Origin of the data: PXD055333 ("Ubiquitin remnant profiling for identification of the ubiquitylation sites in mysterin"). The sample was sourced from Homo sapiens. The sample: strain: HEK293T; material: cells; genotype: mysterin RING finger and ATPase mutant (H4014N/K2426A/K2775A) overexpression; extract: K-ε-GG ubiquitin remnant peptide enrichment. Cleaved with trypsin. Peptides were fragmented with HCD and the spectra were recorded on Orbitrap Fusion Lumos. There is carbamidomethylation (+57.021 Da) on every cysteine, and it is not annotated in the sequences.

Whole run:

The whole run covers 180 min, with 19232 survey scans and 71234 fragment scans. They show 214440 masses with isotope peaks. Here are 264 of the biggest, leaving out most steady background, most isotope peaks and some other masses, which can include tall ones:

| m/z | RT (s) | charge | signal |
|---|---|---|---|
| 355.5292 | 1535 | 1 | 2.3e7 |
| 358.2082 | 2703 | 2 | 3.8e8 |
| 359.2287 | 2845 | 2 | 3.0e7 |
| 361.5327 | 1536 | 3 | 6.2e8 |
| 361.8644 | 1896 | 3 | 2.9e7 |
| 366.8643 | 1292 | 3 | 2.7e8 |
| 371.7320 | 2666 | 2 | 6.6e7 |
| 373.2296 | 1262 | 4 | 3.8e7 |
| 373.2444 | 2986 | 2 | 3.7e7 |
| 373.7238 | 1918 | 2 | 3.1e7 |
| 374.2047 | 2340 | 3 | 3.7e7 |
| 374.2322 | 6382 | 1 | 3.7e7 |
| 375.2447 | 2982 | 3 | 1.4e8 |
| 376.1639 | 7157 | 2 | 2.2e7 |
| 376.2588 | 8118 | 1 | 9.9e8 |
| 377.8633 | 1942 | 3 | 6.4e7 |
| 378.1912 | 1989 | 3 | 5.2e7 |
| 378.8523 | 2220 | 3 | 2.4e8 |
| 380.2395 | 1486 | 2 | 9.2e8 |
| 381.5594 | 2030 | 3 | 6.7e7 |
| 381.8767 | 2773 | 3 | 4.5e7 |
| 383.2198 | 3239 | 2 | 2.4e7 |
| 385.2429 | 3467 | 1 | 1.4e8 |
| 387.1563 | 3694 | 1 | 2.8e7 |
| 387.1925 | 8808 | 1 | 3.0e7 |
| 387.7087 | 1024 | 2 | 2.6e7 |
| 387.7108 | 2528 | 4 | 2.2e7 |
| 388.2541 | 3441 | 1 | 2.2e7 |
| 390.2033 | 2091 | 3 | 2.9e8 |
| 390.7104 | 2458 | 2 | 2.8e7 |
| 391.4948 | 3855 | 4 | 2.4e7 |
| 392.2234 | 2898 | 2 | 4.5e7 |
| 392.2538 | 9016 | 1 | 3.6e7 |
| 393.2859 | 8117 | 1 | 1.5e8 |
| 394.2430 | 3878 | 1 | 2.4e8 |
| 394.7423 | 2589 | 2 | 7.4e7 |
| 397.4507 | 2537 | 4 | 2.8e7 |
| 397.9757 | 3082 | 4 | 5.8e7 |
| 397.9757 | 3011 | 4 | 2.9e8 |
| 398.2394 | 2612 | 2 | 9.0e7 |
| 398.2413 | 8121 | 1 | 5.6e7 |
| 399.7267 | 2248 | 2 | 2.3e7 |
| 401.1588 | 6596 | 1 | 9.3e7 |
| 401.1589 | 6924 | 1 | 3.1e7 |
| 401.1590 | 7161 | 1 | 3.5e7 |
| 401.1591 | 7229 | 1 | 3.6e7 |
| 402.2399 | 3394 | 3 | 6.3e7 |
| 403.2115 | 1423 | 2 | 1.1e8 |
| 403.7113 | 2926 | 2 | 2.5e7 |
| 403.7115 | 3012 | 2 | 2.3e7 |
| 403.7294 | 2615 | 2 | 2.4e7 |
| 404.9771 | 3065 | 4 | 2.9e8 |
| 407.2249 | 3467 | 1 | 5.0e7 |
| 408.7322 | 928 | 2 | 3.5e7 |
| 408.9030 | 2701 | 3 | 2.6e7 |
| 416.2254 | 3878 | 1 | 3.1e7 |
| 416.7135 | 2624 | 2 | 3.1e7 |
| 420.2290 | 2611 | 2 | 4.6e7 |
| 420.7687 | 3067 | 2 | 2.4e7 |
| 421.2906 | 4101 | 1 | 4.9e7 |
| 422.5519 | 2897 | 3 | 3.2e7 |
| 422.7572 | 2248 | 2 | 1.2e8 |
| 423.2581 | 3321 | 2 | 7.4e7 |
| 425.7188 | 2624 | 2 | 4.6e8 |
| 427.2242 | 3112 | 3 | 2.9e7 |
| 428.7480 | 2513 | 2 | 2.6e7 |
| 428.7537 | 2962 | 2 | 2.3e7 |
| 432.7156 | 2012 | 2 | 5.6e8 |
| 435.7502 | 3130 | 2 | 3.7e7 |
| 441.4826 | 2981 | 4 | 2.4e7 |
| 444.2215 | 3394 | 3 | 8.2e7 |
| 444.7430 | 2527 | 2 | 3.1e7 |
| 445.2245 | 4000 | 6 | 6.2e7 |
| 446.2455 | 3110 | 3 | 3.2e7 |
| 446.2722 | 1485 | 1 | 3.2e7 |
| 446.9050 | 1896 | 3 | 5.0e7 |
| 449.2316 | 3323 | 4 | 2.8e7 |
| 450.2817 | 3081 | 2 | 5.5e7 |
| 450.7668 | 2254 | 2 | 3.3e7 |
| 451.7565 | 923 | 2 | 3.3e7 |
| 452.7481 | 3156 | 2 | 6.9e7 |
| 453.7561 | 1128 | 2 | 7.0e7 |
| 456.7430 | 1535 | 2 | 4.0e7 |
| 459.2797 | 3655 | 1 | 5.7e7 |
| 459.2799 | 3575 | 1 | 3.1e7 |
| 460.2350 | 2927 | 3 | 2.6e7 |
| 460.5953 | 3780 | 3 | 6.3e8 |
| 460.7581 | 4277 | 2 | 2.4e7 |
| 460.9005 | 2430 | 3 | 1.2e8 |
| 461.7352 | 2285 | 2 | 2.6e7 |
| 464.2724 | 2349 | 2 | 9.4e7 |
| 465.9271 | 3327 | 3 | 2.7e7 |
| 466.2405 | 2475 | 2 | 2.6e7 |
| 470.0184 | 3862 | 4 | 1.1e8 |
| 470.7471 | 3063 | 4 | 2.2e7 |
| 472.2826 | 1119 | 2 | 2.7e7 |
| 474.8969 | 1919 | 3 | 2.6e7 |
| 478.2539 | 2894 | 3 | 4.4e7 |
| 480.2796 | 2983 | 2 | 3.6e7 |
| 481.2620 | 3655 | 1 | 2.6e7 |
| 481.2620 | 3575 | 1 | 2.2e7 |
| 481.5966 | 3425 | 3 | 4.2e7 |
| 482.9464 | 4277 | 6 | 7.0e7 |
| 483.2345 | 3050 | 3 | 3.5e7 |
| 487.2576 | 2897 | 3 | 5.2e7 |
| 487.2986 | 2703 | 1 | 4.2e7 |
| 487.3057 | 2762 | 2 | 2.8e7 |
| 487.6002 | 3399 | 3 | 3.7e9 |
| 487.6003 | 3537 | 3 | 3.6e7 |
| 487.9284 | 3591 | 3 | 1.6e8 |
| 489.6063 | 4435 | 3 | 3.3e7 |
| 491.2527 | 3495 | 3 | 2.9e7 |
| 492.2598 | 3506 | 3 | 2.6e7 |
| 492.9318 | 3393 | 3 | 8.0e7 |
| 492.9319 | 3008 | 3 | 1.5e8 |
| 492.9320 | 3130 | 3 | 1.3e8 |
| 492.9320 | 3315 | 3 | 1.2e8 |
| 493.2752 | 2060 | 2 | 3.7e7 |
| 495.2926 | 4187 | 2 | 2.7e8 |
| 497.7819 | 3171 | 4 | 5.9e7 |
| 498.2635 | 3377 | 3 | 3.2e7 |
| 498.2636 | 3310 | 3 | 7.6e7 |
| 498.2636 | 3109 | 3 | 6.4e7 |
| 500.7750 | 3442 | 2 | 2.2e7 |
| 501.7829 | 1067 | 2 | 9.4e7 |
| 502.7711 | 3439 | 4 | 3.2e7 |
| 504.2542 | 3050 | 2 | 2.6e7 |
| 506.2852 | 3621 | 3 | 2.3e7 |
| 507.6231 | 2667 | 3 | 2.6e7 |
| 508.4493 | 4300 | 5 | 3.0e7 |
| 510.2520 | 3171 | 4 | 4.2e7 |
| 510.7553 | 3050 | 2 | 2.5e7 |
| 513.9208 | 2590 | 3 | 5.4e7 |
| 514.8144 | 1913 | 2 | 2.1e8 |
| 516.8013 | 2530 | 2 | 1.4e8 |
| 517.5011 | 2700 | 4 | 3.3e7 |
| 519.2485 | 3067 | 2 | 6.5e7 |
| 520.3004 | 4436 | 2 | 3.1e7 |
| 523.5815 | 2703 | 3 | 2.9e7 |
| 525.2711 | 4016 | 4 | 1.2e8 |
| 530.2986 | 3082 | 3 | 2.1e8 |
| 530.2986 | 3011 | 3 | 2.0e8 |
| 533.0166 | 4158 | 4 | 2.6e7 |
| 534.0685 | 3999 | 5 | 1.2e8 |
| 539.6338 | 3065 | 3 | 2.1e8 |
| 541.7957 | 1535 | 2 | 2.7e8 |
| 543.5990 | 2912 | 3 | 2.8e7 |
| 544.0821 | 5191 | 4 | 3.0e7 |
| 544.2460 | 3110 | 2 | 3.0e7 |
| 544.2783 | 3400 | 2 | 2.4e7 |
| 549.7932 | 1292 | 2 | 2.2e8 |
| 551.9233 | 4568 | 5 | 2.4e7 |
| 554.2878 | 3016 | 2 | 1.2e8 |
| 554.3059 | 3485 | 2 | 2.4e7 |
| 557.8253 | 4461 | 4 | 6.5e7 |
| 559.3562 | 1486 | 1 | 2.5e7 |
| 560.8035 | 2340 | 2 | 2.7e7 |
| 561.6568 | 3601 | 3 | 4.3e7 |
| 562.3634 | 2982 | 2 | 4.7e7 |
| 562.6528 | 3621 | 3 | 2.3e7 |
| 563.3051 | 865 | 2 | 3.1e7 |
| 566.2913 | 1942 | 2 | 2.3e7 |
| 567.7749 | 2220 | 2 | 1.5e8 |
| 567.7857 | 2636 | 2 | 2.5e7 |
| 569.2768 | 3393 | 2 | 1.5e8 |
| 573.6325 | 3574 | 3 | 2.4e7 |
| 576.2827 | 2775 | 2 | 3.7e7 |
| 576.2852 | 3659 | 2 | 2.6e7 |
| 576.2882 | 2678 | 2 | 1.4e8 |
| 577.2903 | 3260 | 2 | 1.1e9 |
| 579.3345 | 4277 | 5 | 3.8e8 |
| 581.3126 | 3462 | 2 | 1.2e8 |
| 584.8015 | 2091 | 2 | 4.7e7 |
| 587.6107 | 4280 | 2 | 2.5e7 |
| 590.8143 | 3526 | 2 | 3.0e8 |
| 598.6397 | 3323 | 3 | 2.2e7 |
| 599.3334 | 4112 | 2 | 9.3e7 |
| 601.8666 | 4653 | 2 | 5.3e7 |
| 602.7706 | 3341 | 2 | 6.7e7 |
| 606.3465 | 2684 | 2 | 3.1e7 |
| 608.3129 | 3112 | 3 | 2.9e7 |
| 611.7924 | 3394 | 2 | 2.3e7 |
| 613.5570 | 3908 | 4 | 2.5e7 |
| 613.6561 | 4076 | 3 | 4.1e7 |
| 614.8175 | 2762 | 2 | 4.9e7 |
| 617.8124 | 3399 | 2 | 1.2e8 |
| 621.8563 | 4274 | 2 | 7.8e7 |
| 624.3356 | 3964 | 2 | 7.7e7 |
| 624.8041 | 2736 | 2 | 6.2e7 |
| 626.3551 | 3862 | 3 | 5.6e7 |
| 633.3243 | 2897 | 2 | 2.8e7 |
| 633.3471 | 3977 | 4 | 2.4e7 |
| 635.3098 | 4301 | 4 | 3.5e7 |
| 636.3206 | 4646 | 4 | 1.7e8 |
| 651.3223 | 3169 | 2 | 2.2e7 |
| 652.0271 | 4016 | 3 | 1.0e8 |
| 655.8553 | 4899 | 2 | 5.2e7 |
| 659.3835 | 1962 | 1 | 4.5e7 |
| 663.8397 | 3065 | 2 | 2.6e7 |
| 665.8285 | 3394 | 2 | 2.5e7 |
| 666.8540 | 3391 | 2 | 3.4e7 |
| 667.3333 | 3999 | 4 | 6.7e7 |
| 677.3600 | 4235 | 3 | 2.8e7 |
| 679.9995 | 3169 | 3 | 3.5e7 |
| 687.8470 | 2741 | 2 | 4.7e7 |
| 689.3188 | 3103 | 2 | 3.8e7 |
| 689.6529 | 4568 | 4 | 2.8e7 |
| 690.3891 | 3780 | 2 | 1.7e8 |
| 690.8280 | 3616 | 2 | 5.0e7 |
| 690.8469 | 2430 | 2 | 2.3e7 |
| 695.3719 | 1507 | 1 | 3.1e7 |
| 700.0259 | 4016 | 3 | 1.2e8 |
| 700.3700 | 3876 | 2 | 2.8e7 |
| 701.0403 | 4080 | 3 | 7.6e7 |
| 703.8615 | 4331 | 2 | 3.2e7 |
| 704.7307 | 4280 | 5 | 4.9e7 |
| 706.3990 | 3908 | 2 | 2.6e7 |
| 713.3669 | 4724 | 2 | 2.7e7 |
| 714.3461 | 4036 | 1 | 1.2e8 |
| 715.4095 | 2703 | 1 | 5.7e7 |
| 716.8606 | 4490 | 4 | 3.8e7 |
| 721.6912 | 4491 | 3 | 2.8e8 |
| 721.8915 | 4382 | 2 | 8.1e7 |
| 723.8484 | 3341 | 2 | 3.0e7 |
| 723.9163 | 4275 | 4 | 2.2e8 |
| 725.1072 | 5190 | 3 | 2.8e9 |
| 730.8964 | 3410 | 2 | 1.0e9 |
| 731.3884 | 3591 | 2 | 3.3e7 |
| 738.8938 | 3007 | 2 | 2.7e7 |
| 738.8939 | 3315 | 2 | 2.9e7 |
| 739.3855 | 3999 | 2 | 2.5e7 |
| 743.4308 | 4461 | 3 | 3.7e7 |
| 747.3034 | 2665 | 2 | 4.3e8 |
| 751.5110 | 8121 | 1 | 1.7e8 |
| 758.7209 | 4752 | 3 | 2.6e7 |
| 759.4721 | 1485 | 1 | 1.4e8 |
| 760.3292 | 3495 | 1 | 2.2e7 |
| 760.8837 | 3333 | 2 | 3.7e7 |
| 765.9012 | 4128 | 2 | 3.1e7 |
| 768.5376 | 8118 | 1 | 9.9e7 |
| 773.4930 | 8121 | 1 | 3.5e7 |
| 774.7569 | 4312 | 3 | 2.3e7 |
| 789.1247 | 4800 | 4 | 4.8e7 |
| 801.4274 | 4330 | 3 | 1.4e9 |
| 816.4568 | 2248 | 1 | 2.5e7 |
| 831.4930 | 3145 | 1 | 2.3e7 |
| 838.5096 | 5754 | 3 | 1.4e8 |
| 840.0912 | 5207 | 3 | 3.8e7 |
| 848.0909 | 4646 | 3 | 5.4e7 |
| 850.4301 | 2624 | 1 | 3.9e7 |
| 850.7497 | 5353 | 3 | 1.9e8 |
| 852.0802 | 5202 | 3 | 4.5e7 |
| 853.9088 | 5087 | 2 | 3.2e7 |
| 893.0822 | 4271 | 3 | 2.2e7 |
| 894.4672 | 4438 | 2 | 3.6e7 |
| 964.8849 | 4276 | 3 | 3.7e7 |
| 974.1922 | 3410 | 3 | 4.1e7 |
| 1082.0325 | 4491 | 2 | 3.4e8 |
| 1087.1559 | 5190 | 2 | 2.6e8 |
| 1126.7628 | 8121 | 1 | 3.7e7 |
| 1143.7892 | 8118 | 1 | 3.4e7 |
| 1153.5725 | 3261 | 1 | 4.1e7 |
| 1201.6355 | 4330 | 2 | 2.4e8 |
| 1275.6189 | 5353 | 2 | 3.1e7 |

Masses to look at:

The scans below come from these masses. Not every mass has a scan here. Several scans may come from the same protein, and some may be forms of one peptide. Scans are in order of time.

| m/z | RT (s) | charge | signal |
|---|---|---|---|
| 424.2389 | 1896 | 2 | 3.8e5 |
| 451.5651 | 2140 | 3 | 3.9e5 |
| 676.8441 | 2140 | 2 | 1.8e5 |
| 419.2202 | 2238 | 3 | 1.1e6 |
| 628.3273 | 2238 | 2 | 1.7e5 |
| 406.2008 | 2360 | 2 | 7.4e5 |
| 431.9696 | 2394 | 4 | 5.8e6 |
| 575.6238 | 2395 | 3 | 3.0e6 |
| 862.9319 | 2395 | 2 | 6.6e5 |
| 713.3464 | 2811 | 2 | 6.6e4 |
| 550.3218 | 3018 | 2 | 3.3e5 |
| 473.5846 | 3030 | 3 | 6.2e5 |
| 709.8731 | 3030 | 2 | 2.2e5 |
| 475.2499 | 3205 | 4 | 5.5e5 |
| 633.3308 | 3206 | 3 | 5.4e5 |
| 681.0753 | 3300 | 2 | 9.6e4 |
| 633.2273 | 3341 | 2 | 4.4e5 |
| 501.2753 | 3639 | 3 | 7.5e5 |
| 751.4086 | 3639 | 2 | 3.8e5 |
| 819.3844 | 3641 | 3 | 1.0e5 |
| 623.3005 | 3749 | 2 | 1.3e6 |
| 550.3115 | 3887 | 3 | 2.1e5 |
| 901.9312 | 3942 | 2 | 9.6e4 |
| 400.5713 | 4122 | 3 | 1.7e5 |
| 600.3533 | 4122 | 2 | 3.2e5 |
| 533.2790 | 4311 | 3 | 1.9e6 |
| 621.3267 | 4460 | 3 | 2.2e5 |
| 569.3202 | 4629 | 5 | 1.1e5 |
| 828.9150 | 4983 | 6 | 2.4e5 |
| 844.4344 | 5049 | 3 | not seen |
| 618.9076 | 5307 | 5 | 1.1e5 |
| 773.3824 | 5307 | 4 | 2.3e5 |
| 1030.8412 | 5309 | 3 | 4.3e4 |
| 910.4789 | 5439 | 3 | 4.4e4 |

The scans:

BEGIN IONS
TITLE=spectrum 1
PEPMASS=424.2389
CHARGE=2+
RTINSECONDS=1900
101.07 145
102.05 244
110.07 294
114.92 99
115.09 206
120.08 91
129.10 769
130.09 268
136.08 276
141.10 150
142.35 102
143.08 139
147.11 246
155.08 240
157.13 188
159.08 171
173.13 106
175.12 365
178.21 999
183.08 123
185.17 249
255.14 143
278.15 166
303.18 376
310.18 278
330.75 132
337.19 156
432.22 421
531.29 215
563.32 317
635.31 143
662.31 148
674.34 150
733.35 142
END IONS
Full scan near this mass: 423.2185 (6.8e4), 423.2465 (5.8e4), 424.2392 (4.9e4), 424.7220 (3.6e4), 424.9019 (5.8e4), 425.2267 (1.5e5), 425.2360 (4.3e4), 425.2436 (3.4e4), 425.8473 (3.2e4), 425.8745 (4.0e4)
Best match: none found

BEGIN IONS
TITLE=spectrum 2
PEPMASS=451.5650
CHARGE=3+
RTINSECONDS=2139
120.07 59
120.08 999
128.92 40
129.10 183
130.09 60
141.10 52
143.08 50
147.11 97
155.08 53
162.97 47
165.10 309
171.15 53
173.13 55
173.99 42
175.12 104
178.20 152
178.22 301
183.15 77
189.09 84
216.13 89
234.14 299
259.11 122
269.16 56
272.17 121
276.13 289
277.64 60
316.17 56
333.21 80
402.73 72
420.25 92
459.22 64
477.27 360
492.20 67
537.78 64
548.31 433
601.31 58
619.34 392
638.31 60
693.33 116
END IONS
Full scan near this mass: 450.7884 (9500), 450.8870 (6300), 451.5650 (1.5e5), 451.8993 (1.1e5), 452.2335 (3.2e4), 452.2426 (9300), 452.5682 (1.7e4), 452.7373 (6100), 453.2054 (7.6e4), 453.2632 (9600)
Best match: FQSEK(+114.04)AAGSVSK - 0.99
Fragment assignments:
  147.11 y1
  234.14 y2
  333.21 y3
  420.25 y4
  477.27 y5
  548.31 y6
  619.34 y7
  276.13 b2
  129.10 y1-H2O
  130.09 y1-NH3
  216.13 y2-H2O
  259.11 b2-NH3
  143.08 AA internal
  459.22 SEK(+114.04) internal
  120.08 imm(F)

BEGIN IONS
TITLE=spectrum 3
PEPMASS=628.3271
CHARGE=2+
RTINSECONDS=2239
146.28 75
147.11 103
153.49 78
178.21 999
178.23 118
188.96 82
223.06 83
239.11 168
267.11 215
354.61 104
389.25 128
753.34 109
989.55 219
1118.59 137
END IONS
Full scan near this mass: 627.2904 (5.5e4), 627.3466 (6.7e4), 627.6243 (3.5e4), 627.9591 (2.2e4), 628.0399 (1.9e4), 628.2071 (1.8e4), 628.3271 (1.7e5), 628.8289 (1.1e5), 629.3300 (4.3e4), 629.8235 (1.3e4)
Best match: HELQVEMK(+114.04)K - 0.95
Fragment assignments:
  147.11 y1
  389.25 y2
  989.55 y7
  1118.59 y8
  267.11 b2
  239.11 a2

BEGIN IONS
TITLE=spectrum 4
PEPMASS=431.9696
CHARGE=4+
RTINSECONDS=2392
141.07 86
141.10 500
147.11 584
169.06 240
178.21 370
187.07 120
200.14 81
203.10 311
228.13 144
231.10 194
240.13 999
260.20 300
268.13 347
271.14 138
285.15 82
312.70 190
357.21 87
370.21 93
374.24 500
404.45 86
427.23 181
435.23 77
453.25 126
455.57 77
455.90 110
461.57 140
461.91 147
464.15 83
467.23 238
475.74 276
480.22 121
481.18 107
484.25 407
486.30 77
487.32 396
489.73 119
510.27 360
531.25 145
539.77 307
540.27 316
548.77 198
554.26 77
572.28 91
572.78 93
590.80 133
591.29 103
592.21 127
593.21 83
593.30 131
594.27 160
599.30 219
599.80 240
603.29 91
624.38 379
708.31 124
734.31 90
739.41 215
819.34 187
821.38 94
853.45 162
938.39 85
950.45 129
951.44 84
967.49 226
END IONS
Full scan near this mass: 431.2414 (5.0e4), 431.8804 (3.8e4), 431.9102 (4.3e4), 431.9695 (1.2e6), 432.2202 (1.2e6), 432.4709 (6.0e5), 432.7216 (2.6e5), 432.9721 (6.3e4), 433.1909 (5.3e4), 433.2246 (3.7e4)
Best match: EGVK(+114.04)TENNDHINLK - 0.99
Fragment assignments:
  147.11 y1
  260.20 y2
  374.24 y3
  487.32 y4
  624.38 y5
  312.70 y5++
  739.41 y6
  370.21 y6++
  853.45 y7
  427.23 y7++
  285.15 y7+++
  967.49 y8
  484.25 y8++
  548.77 y9++
  599.30 y10++
  187.07 b2
  357.21 y3-NH3
  475.74 y8-NH3++
  539.77 y9-H2O++
  169.06 b2-H2O
  268.13 b3-H2O
  510.27 b4-H2O
  200.14 IN-CO internal
  203.10 TE-CO internal
  228.13 IN internal
  231.10 TE internal
  480.22 NDHI internal
  481.18 NNDH internal
  540.27 y9-H2O++ isotope
  599.80 y10++ isotope

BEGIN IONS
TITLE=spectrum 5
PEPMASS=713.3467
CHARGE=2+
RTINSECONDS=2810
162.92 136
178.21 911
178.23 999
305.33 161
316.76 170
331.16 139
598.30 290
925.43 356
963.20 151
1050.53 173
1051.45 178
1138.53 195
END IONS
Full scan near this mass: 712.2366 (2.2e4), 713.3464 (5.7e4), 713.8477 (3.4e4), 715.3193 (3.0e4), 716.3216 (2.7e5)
Best match: VTSGGVSESPSGFSK - 0.60; or anything else - 0.40
Fragment assignments:
  925.43 y9
  1138.53 y12

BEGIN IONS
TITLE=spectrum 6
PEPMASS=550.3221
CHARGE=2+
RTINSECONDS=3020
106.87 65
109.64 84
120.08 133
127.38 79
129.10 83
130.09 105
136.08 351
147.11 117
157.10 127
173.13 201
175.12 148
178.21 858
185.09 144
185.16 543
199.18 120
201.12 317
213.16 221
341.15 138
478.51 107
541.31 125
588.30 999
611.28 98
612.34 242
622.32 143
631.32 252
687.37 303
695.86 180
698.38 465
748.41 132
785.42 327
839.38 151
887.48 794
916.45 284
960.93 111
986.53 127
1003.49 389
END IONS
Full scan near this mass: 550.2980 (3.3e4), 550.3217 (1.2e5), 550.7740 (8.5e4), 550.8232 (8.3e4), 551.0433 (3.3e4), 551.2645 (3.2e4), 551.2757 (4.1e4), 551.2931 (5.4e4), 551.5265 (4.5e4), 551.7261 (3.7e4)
Best match: IVTVVPQDTK - 0.90
Fragment assignments:
  147.11 y1
  588.30 y5
  687.37 y6
  887.48 y8
  986.53 y9
  213.16 b2
  129.10 y1-H2O
  130.09 y1-NH3
  185.16 a2
  541.31 p-H2O++
  341.15 PQD internal

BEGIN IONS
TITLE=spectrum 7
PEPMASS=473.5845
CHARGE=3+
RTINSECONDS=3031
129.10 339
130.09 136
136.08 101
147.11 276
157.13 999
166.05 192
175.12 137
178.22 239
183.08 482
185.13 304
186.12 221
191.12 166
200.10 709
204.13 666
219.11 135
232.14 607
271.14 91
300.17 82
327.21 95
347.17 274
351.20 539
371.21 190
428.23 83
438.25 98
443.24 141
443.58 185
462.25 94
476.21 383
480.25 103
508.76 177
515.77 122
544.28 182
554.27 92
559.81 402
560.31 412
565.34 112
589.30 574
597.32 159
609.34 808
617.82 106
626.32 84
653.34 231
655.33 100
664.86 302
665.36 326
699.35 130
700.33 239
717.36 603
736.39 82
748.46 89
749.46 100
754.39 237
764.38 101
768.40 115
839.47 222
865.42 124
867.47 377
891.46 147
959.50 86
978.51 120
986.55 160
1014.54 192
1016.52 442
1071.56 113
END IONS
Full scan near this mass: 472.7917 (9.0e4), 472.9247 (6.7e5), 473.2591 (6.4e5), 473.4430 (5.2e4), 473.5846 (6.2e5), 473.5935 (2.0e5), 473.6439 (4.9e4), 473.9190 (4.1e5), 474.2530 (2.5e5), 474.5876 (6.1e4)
Best match: FLAEEQAGLERR - 0.90
Fragment assignments:
  175.12 y1
  351.20 y6++
  544.28 y9++
  959.50 b9
  443.24 y3-NH3
  700.33 b6-H2O

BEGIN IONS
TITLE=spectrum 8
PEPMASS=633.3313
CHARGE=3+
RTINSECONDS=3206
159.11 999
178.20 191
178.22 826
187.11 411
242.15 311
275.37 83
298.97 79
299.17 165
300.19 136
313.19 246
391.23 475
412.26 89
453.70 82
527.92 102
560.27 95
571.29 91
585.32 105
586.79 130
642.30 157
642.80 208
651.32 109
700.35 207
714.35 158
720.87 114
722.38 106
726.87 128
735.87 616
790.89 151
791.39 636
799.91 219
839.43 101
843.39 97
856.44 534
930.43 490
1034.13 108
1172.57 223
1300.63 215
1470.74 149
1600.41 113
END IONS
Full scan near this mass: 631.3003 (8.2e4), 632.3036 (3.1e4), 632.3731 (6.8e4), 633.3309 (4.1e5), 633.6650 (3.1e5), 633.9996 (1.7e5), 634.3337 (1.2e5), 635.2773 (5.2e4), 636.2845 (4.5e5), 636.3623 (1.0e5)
Best match: SVIQAVQK(+114.04)SEEGHPFK - 0.99
Fragment assignments:
  391.23 y3
  585.32 y5
  714.35 y6
  843.39 y7
  930.43 y8
  1172.57 y9
  586.79 y9++
  1300.63 y10
  700.35 y11++
  1470.74 y12
  735.87 y12++
  799.91 y13++
  856.44 y14++
  187.11 b2
  300.19 b3
  642.30 y10-NH3++
  726.87 y12-H2O++
  790.89 y13-H2O++
  791.39 y13-NH3++
  159.11 a2
  242.15 IQ internal
  299.17 QAV internal
  313.19 IQA internal
  412.26 VIQA internal
  642.80 y10-NH3++ isotope

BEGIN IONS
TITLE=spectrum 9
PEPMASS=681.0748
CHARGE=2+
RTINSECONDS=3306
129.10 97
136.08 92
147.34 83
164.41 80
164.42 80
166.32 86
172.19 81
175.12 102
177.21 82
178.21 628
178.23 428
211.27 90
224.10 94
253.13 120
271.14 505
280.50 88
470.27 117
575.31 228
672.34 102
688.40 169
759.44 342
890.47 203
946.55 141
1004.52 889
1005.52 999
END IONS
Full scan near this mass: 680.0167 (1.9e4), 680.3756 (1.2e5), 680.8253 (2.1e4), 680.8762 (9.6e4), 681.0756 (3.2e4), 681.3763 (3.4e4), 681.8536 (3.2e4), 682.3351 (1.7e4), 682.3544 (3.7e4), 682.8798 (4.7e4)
Best match: no peptide assigned

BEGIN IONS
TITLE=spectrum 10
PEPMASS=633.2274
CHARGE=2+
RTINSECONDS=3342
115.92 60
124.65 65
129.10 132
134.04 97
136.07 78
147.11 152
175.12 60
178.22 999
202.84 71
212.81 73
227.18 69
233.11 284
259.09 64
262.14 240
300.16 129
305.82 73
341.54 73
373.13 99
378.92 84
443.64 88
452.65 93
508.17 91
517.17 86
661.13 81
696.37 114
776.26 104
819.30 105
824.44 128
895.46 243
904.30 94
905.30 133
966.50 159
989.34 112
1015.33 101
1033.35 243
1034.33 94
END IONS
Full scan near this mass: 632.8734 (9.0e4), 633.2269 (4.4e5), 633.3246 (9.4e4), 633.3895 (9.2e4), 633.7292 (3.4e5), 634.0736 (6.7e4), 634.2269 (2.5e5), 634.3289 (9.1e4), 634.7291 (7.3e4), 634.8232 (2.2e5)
Best match: no peptide assigned

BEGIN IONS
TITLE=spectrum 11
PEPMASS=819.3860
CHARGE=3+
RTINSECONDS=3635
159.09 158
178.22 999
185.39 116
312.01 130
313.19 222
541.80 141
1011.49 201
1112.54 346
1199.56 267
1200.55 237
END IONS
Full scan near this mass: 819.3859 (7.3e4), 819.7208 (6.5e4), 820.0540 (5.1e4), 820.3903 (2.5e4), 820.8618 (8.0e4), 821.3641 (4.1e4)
Best match: QALLGDSGSQNWSTGTTDK(+114.04)YGR - 0.60; or anything else - 0.40
Fragment assignments:
  1011.49 y8
  1112.54 y9
  1199.56 y10
  313.19 b3
  159.09 imm(W)

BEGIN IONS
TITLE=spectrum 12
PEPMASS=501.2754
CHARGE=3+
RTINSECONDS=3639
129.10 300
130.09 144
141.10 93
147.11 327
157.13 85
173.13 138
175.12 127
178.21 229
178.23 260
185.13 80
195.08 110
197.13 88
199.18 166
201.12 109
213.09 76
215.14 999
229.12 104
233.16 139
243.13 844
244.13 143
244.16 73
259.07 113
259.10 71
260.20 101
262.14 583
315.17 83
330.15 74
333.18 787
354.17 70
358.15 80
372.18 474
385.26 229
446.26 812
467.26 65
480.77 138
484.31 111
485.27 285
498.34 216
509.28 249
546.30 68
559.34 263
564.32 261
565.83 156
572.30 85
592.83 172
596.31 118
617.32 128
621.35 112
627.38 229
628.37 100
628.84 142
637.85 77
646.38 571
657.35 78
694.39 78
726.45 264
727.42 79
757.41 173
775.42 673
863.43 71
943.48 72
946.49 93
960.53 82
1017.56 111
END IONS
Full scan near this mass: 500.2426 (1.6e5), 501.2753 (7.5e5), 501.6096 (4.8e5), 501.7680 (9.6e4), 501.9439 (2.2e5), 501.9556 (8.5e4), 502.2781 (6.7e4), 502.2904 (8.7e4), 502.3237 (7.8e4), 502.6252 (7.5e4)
Best match: LEELK(+114.04)ESILADK - 0.99
Fragment assignments:
  147.11 y1
  262.14 y2
  333.18 y3
  446.26 y4
  559.34 y5
  646.38 y6
  775.42 y7
  1017.56 y8
  509.28 y8++
  565.83 y9++
  243.13 b2
  372.18 b3
  485.27 b4
  943.48 b7
  129.10 y1-H2O
  130.09 y1-NH3
  244.13 y2-H2O
  315.17 y3-H2O
  628.37 y6-H2O
  757.41 y7-H2O
  621.35 y10-H2O++
  354.17 b3-H2O
  215.14 a2
  157.13 LA-CO internal
  173.13 SI-CO internal
  185.13 LA internal
  201.12 SI internal
  572.30 LK(+114.04)ES internal

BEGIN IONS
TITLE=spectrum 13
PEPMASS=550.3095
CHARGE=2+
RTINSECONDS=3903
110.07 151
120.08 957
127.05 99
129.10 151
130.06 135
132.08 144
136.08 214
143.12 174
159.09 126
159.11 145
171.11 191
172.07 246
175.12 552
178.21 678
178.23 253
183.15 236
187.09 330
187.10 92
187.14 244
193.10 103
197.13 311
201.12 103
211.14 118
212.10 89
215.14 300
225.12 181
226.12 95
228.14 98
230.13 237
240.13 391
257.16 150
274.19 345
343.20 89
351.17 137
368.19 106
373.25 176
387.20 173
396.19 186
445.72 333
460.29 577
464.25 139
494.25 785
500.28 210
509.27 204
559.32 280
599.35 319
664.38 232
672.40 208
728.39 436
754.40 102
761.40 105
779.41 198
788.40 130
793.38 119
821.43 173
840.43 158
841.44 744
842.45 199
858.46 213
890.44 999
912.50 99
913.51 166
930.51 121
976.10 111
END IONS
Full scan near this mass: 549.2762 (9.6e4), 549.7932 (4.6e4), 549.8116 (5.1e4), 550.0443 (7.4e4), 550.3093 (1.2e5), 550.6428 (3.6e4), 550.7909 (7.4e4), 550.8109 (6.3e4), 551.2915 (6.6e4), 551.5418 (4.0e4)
Best match: GLAGEIVGEVR - 0.85; or anything else - 0.15
Fragment assignments:
  175.12 y1
  274.19 y2
  559.32 y5
  672.40 y6
  858.46 y8
  171.11 b2
  257.16 y2-NH3
  841.44 y8-NH3
  143.12 a2

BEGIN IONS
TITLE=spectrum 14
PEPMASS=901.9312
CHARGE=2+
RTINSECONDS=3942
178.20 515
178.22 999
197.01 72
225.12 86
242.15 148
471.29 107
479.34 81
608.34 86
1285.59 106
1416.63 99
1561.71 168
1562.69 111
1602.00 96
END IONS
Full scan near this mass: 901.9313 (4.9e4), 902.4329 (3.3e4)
Best match: IQFENNEDQDVNPLK - 0.60; or anything else - 0.40
Fragment assignments:
  471.29 y4
  1285.59 y11
  1561.71 y13
  242.15 b2
  225.12 b2-NH3

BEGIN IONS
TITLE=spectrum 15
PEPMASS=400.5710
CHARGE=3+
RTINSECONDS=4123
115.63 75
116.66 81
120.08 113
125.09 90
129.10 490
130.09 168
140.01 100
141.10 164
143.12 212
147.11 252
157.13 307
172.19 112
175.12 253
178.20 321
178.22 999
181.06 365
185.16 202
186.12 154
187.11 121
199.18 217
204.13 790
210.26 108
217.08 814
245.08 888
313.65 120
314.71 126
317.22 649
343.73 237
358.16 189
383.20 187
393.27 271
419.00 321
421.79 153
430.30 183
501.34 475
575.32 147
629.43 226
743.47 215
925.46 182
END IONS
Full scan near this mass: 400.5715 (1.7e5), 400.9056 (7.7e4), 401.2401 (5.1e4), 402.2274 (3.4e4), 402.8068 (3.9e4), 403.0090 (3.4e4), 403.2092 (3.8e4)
Best match: DEIVK(+114.04)ALLGK - 0.99
Fragment assignments:
  147.11 y1
  204.13 y2
  317.22 y3
  430.30 y4
  501.34 y5
  743.47 y6
  245.08 b2
  358.16 b3
  129.10 y1-H2O
  130.09 y1-NH3
  186.12 y2-H2O
  187.11 y2-NH3
  217.08 a2

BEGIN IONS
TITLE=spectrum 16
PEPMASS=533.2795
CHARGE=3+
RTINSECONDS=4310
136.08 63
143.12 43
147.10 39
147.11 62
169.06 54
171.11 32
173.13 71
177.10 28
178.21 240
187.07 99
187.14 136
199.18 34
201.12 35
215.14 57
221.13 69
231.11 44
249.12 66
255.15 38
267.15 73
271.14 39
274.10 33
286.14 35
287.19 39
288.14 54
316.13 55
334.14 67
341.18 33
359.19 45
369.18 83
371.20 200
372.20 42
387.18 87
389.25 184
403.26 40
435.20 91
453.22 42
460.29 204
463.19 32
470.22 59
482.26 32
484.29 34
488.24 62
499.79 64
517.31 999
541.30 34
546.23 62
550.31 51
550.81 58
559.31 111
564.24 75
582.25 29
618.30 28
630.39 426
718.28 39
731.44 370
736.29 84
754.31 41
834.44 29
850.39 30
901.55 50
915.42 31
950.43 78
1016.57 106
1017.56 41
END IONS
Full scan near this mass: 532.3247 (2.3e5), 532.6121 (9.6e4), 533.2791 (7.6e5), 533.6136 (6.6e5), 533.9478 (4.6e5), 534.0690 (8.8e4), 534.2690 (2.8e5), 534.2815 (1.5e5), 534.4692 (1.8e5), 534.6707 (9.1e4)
Best match: EGFFTN(+0.98)GLTLGAK(+114.04)K - 0.90
Fragment assignments:
  147.11 y1
  389.25 y2
  460.29 y3
  517.31 y4
  630.39 y5
  731.44 y6
  901.55 y8
  1016.57 y9
  559.31 y10++
  187.07 b2
  334.14 b3
  582.25 b5
  754.31 b7
  499.79 y9-H2O++
  550.31 y10-H2O++
  550.81 y10-NH3++
  169.06 b2-H2O
  316.13 b3-H2O
  463.19 b4-H2O
  564.24 b5-H2O
  736.29 b7-H2O
  950.43 b9-H2O
  143.12 GL-CO internal
  171.11 GL internal
  187.14 LT-CO internal
  215.14 LT internal
  221.13 FT-CO internal
  231.11 FT-H2O internal
  249.12 FT internal
  274.10 TN(+0.98)G internal
  286.14 N(+0.98)GL internal
  371.20 GAK(+114.04) internal
  387.18 TN(+0.98)GL internal
  453.22 GFFT internal
  484.29 LGAK(+114.04) internal

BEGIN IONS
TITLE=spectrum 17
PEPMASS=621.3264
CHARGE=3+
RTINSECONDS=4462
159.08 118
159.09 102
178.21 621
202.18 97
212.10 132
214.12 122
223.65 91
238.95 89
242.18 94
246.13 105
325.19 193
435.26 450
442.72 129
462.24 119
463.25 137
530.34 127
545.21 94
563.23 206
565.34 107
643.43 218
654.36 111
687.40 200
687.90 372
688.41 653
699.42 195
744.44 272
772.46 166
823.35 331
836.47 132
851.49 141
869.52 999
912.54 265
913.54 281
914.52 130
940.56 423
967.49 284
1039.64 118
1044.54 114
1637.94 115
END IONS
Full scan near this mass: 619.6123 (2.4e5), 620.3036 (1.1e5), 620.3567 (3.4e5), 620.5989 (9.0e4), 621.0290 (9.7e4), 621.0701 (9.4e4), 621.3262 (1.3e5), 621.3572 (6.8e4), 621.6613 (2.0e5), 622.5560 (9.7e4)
Best match: MCGTLPYVAPELLK(+114.04)R - 0.99
Fragment assignments:
  530.34 y3
  643.43 y4
  772.46 y5
  869.52 y6
  435.26 y6++
  940.56 y7
  1039.64 y8
  563.23 b5
  823.35 b7
  851.49 y6-H2O
  545.21 b5-H2O

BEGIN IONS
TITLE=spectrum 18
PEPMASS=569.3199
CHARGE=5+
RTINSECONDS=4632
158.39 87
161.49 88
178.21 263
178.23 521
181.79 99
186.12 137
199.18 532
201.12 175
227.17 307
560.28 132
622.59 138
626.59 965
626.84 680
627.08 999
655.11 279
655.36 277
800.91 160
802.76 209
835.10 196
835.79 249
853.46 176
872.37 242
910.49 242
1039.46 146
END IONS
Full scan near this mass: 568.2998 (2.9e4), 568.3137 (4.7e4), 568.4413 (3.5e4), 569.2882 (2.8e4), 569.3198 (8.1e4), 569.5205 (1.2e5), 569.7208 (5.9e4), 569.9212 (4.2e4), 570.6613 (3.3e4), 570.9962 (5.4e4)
Best match: unknown

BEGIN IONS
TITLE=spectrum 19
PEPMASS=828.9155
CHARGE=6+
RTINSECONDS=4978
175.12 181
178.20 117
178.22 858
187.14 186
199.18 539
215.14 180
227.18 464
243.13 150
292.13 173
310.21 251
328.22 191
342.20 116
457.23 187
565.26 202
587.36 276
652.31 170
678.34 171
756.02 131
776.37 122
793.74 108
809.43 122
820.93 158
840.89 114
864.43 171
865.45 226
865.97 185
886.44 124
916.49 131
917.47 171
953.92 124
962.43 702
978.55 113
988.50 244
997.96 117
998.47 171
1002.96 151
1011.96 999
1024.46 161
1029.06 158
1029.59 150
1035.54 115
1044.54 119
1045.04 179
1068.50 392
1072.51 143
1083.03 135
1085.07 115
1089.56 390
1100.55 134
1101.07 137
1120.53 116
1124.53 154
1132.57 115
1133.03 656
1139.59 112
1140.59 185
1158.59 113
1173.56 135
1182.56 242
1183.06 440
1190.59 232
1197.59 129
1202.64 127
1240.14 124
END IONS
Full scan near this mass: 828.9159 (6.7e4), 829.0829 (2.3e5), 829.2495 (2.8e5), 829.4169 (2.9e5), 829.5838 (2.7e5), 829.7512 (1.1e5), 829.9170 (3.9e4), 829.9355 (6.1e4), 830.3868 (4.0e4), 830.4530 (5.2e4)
Best match: unidentified

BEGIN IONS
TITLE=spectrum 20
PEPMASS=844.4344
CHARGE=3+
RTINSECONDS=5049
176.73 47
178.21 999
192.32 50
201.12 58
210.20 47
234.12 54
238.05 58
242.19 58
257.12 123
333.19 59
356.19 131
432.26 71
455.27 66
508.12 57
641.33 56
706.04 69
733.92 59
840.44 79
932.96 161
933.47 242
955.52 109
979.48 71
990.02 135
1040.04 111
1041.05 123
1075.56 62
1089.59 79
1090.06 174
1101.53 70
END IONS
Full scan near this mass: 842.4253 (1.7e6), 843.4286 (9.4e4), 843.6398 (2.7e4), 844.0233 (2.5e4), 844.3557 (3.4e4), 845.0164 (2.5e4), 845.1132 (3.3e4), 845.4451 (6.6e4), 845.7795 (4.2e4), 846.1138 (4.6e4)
Best match: no confident match

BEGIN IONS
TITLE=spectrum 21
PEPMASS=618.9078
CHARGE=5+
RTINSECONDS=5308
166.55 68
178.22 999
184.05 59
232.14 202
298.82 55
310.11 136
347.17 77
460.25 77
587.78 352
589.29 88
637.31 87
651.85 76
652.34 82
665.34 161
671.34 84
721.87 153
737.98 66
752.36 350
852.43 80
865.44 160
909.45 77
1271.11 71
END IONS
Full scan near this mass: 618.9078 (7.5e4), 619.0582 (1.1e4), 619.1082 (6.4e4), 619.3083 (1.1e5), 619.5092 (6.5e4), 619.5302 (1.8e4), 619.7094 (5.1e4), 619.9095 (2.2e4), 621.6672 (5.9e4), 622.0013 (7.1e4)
Best match: VDDK(+114.04)VNFHFILFNNVDGHLYELDGR - 0.99
Fragment assignments:
  232.14 y2
  347.17 y3
  460.25 y4
  589.29 y5
  752.36 y6
  865.44 y7
  587.78 y10++
  637.31 y11++
  671.34 b5
  665.34 b10++
  721.87 b11++
  852.43 b13++
  909.45 b14++
  310.11 DGH internal

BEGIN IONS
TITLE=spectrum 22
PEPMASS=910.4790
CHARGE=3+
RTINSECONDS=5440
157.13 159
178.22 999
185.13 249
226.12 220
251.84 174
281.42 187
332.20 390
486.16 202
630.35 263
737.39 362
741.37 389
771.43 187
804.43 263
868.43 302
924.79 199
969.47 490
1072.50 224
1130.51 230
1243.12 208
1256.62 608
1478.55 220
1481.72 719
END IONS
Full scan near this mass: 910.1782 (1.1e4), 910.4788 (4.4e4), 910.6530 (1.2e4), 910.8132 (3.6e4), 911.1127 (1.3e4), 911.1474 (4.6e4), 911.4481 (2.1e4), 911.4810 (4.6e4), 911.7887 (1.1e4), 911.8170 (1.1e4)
Best match: AIFLFVDK(+114.04)TVPQSSLTMGQLYEK - 0.90
Fragment assignments:
  737.39 y6
  868.43 y7
  969.47 y8
  1256.62 y11
  1481.72 y13
  741.37 y13++
  185.13 b2
  332.20 b3
  157.13 a2
  226.12 PQ internal

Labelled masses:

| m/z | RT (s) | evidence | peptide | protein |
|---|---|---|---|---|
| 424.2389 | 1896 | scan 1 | no label | - |
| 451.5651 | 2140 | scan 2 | FQSEK(+114.04)AAGSVSK | FIS1 |
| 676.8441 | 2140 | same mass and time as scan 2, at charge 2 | FQSEK(+114.04)AAGSVSK | FIS1 |
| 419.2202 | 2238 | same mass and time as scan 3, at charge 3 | HELQVEMK(+114.04)K | DIAPH1 |
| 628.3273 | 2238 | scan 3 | HELQVEMK(+114.04)K | DIAPH1 |
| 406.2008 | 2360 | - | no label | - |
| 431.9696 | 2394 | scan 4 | EGVK(+114.04)TENNDHINLK | SUMO2 |
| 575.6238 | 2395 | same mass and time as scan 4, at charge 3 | EGVK(+114.04)TENNDHINLK | SUMO2 |
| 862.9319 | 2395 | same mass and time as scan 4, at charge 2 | EGVK(+114.04)TENNDHINLK | SUMO2 |
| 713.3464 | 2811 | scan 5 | VTSGGVSESPSGFSK (uncertain) | CHEK1, if the peptide is right |
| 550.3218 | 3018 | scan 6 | IVTVVPQDTK | ELP1 |
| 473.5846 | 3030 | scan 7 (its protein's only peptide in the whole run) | FLAEEQAGLERR | TRIM41 (rests on one peptide) |
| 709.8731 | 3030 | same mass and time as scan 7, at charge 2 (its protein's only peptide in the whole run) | FLAEEQAGLERR | TRIM41 (rests on one peptide) |
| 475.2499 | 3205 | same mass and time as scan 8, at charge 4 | SVIQAVQK(+114.04)SEEGHPFK | RTN3 |
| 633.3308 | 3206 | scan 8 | SVIQAVQK(+114.04)SEEGHPFK | RTN3 |
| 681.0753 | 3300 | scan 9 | no label | - |
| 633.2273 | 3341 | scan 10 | no label | - |
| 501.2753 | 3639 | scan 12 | LEELK(+114.04)ESILADK | PSMD10 |
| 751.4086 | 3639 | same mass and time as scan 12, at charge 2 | LEELK(+114.04)ESILADK | PSMD10 |
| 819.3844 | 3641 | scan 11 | QALLGDSGSQNWSTGTTDK(+114.04)YGR (uncertain) | STX6, if the peptide is right |
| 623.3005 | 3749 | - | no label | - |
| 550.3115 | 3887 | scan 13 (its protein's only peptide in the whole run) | GLAGEIVGEVR | RMDN3 (rests on one peptide) |
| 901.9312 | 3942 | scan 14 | IQFENNEDQDVNPLK (uncertain) | ELP1, if the peptide is right |
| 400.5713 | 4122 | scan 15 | DEIVK(+114.04)ALLGK | PSMD10 |
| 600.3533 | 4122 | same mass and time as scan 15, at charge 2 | DEIVK(+114.04)ALLGK | PSMD10 |
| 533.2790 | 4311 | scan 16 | EGFFTN(+0.98)GLTLGAK(+114.04)K | PFN2 (or a close relative) |
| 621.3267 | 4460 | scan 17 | MCGTLPYVAPELLK(+114.04)R | CHEK1 |
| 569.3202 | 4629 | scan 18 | no label | - |
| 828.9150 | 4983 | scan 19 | no label | - |
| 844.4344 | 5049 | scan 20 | no label | - |
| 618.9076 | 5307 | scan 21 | VDDK(+114.04)VNFHFILFNNVDGHLYELDGR | UCHL1 |
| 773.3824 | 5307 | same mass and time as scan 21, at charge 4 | VDDK(+114.04)VNFHFILFNNVDGHLYELDGR | UCHL1 |
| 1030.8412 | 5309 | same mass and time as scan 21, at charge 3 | VDDK(+114.04)VNFHFILFNNVDGHLYELDGR | UCHL1 |
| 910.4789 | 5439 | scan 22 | AIFLFVDK(+114.04)TVPQSSLTMGQLYEK | GABARAPL2 |

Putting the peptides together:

- Scans 12 and 15: 2 peptides of 26S proteasome non-ATPase regulatory subunit 10 (PSMD10, O75832). These scans cover residues 19-30 and 86-95 of its 226 residues.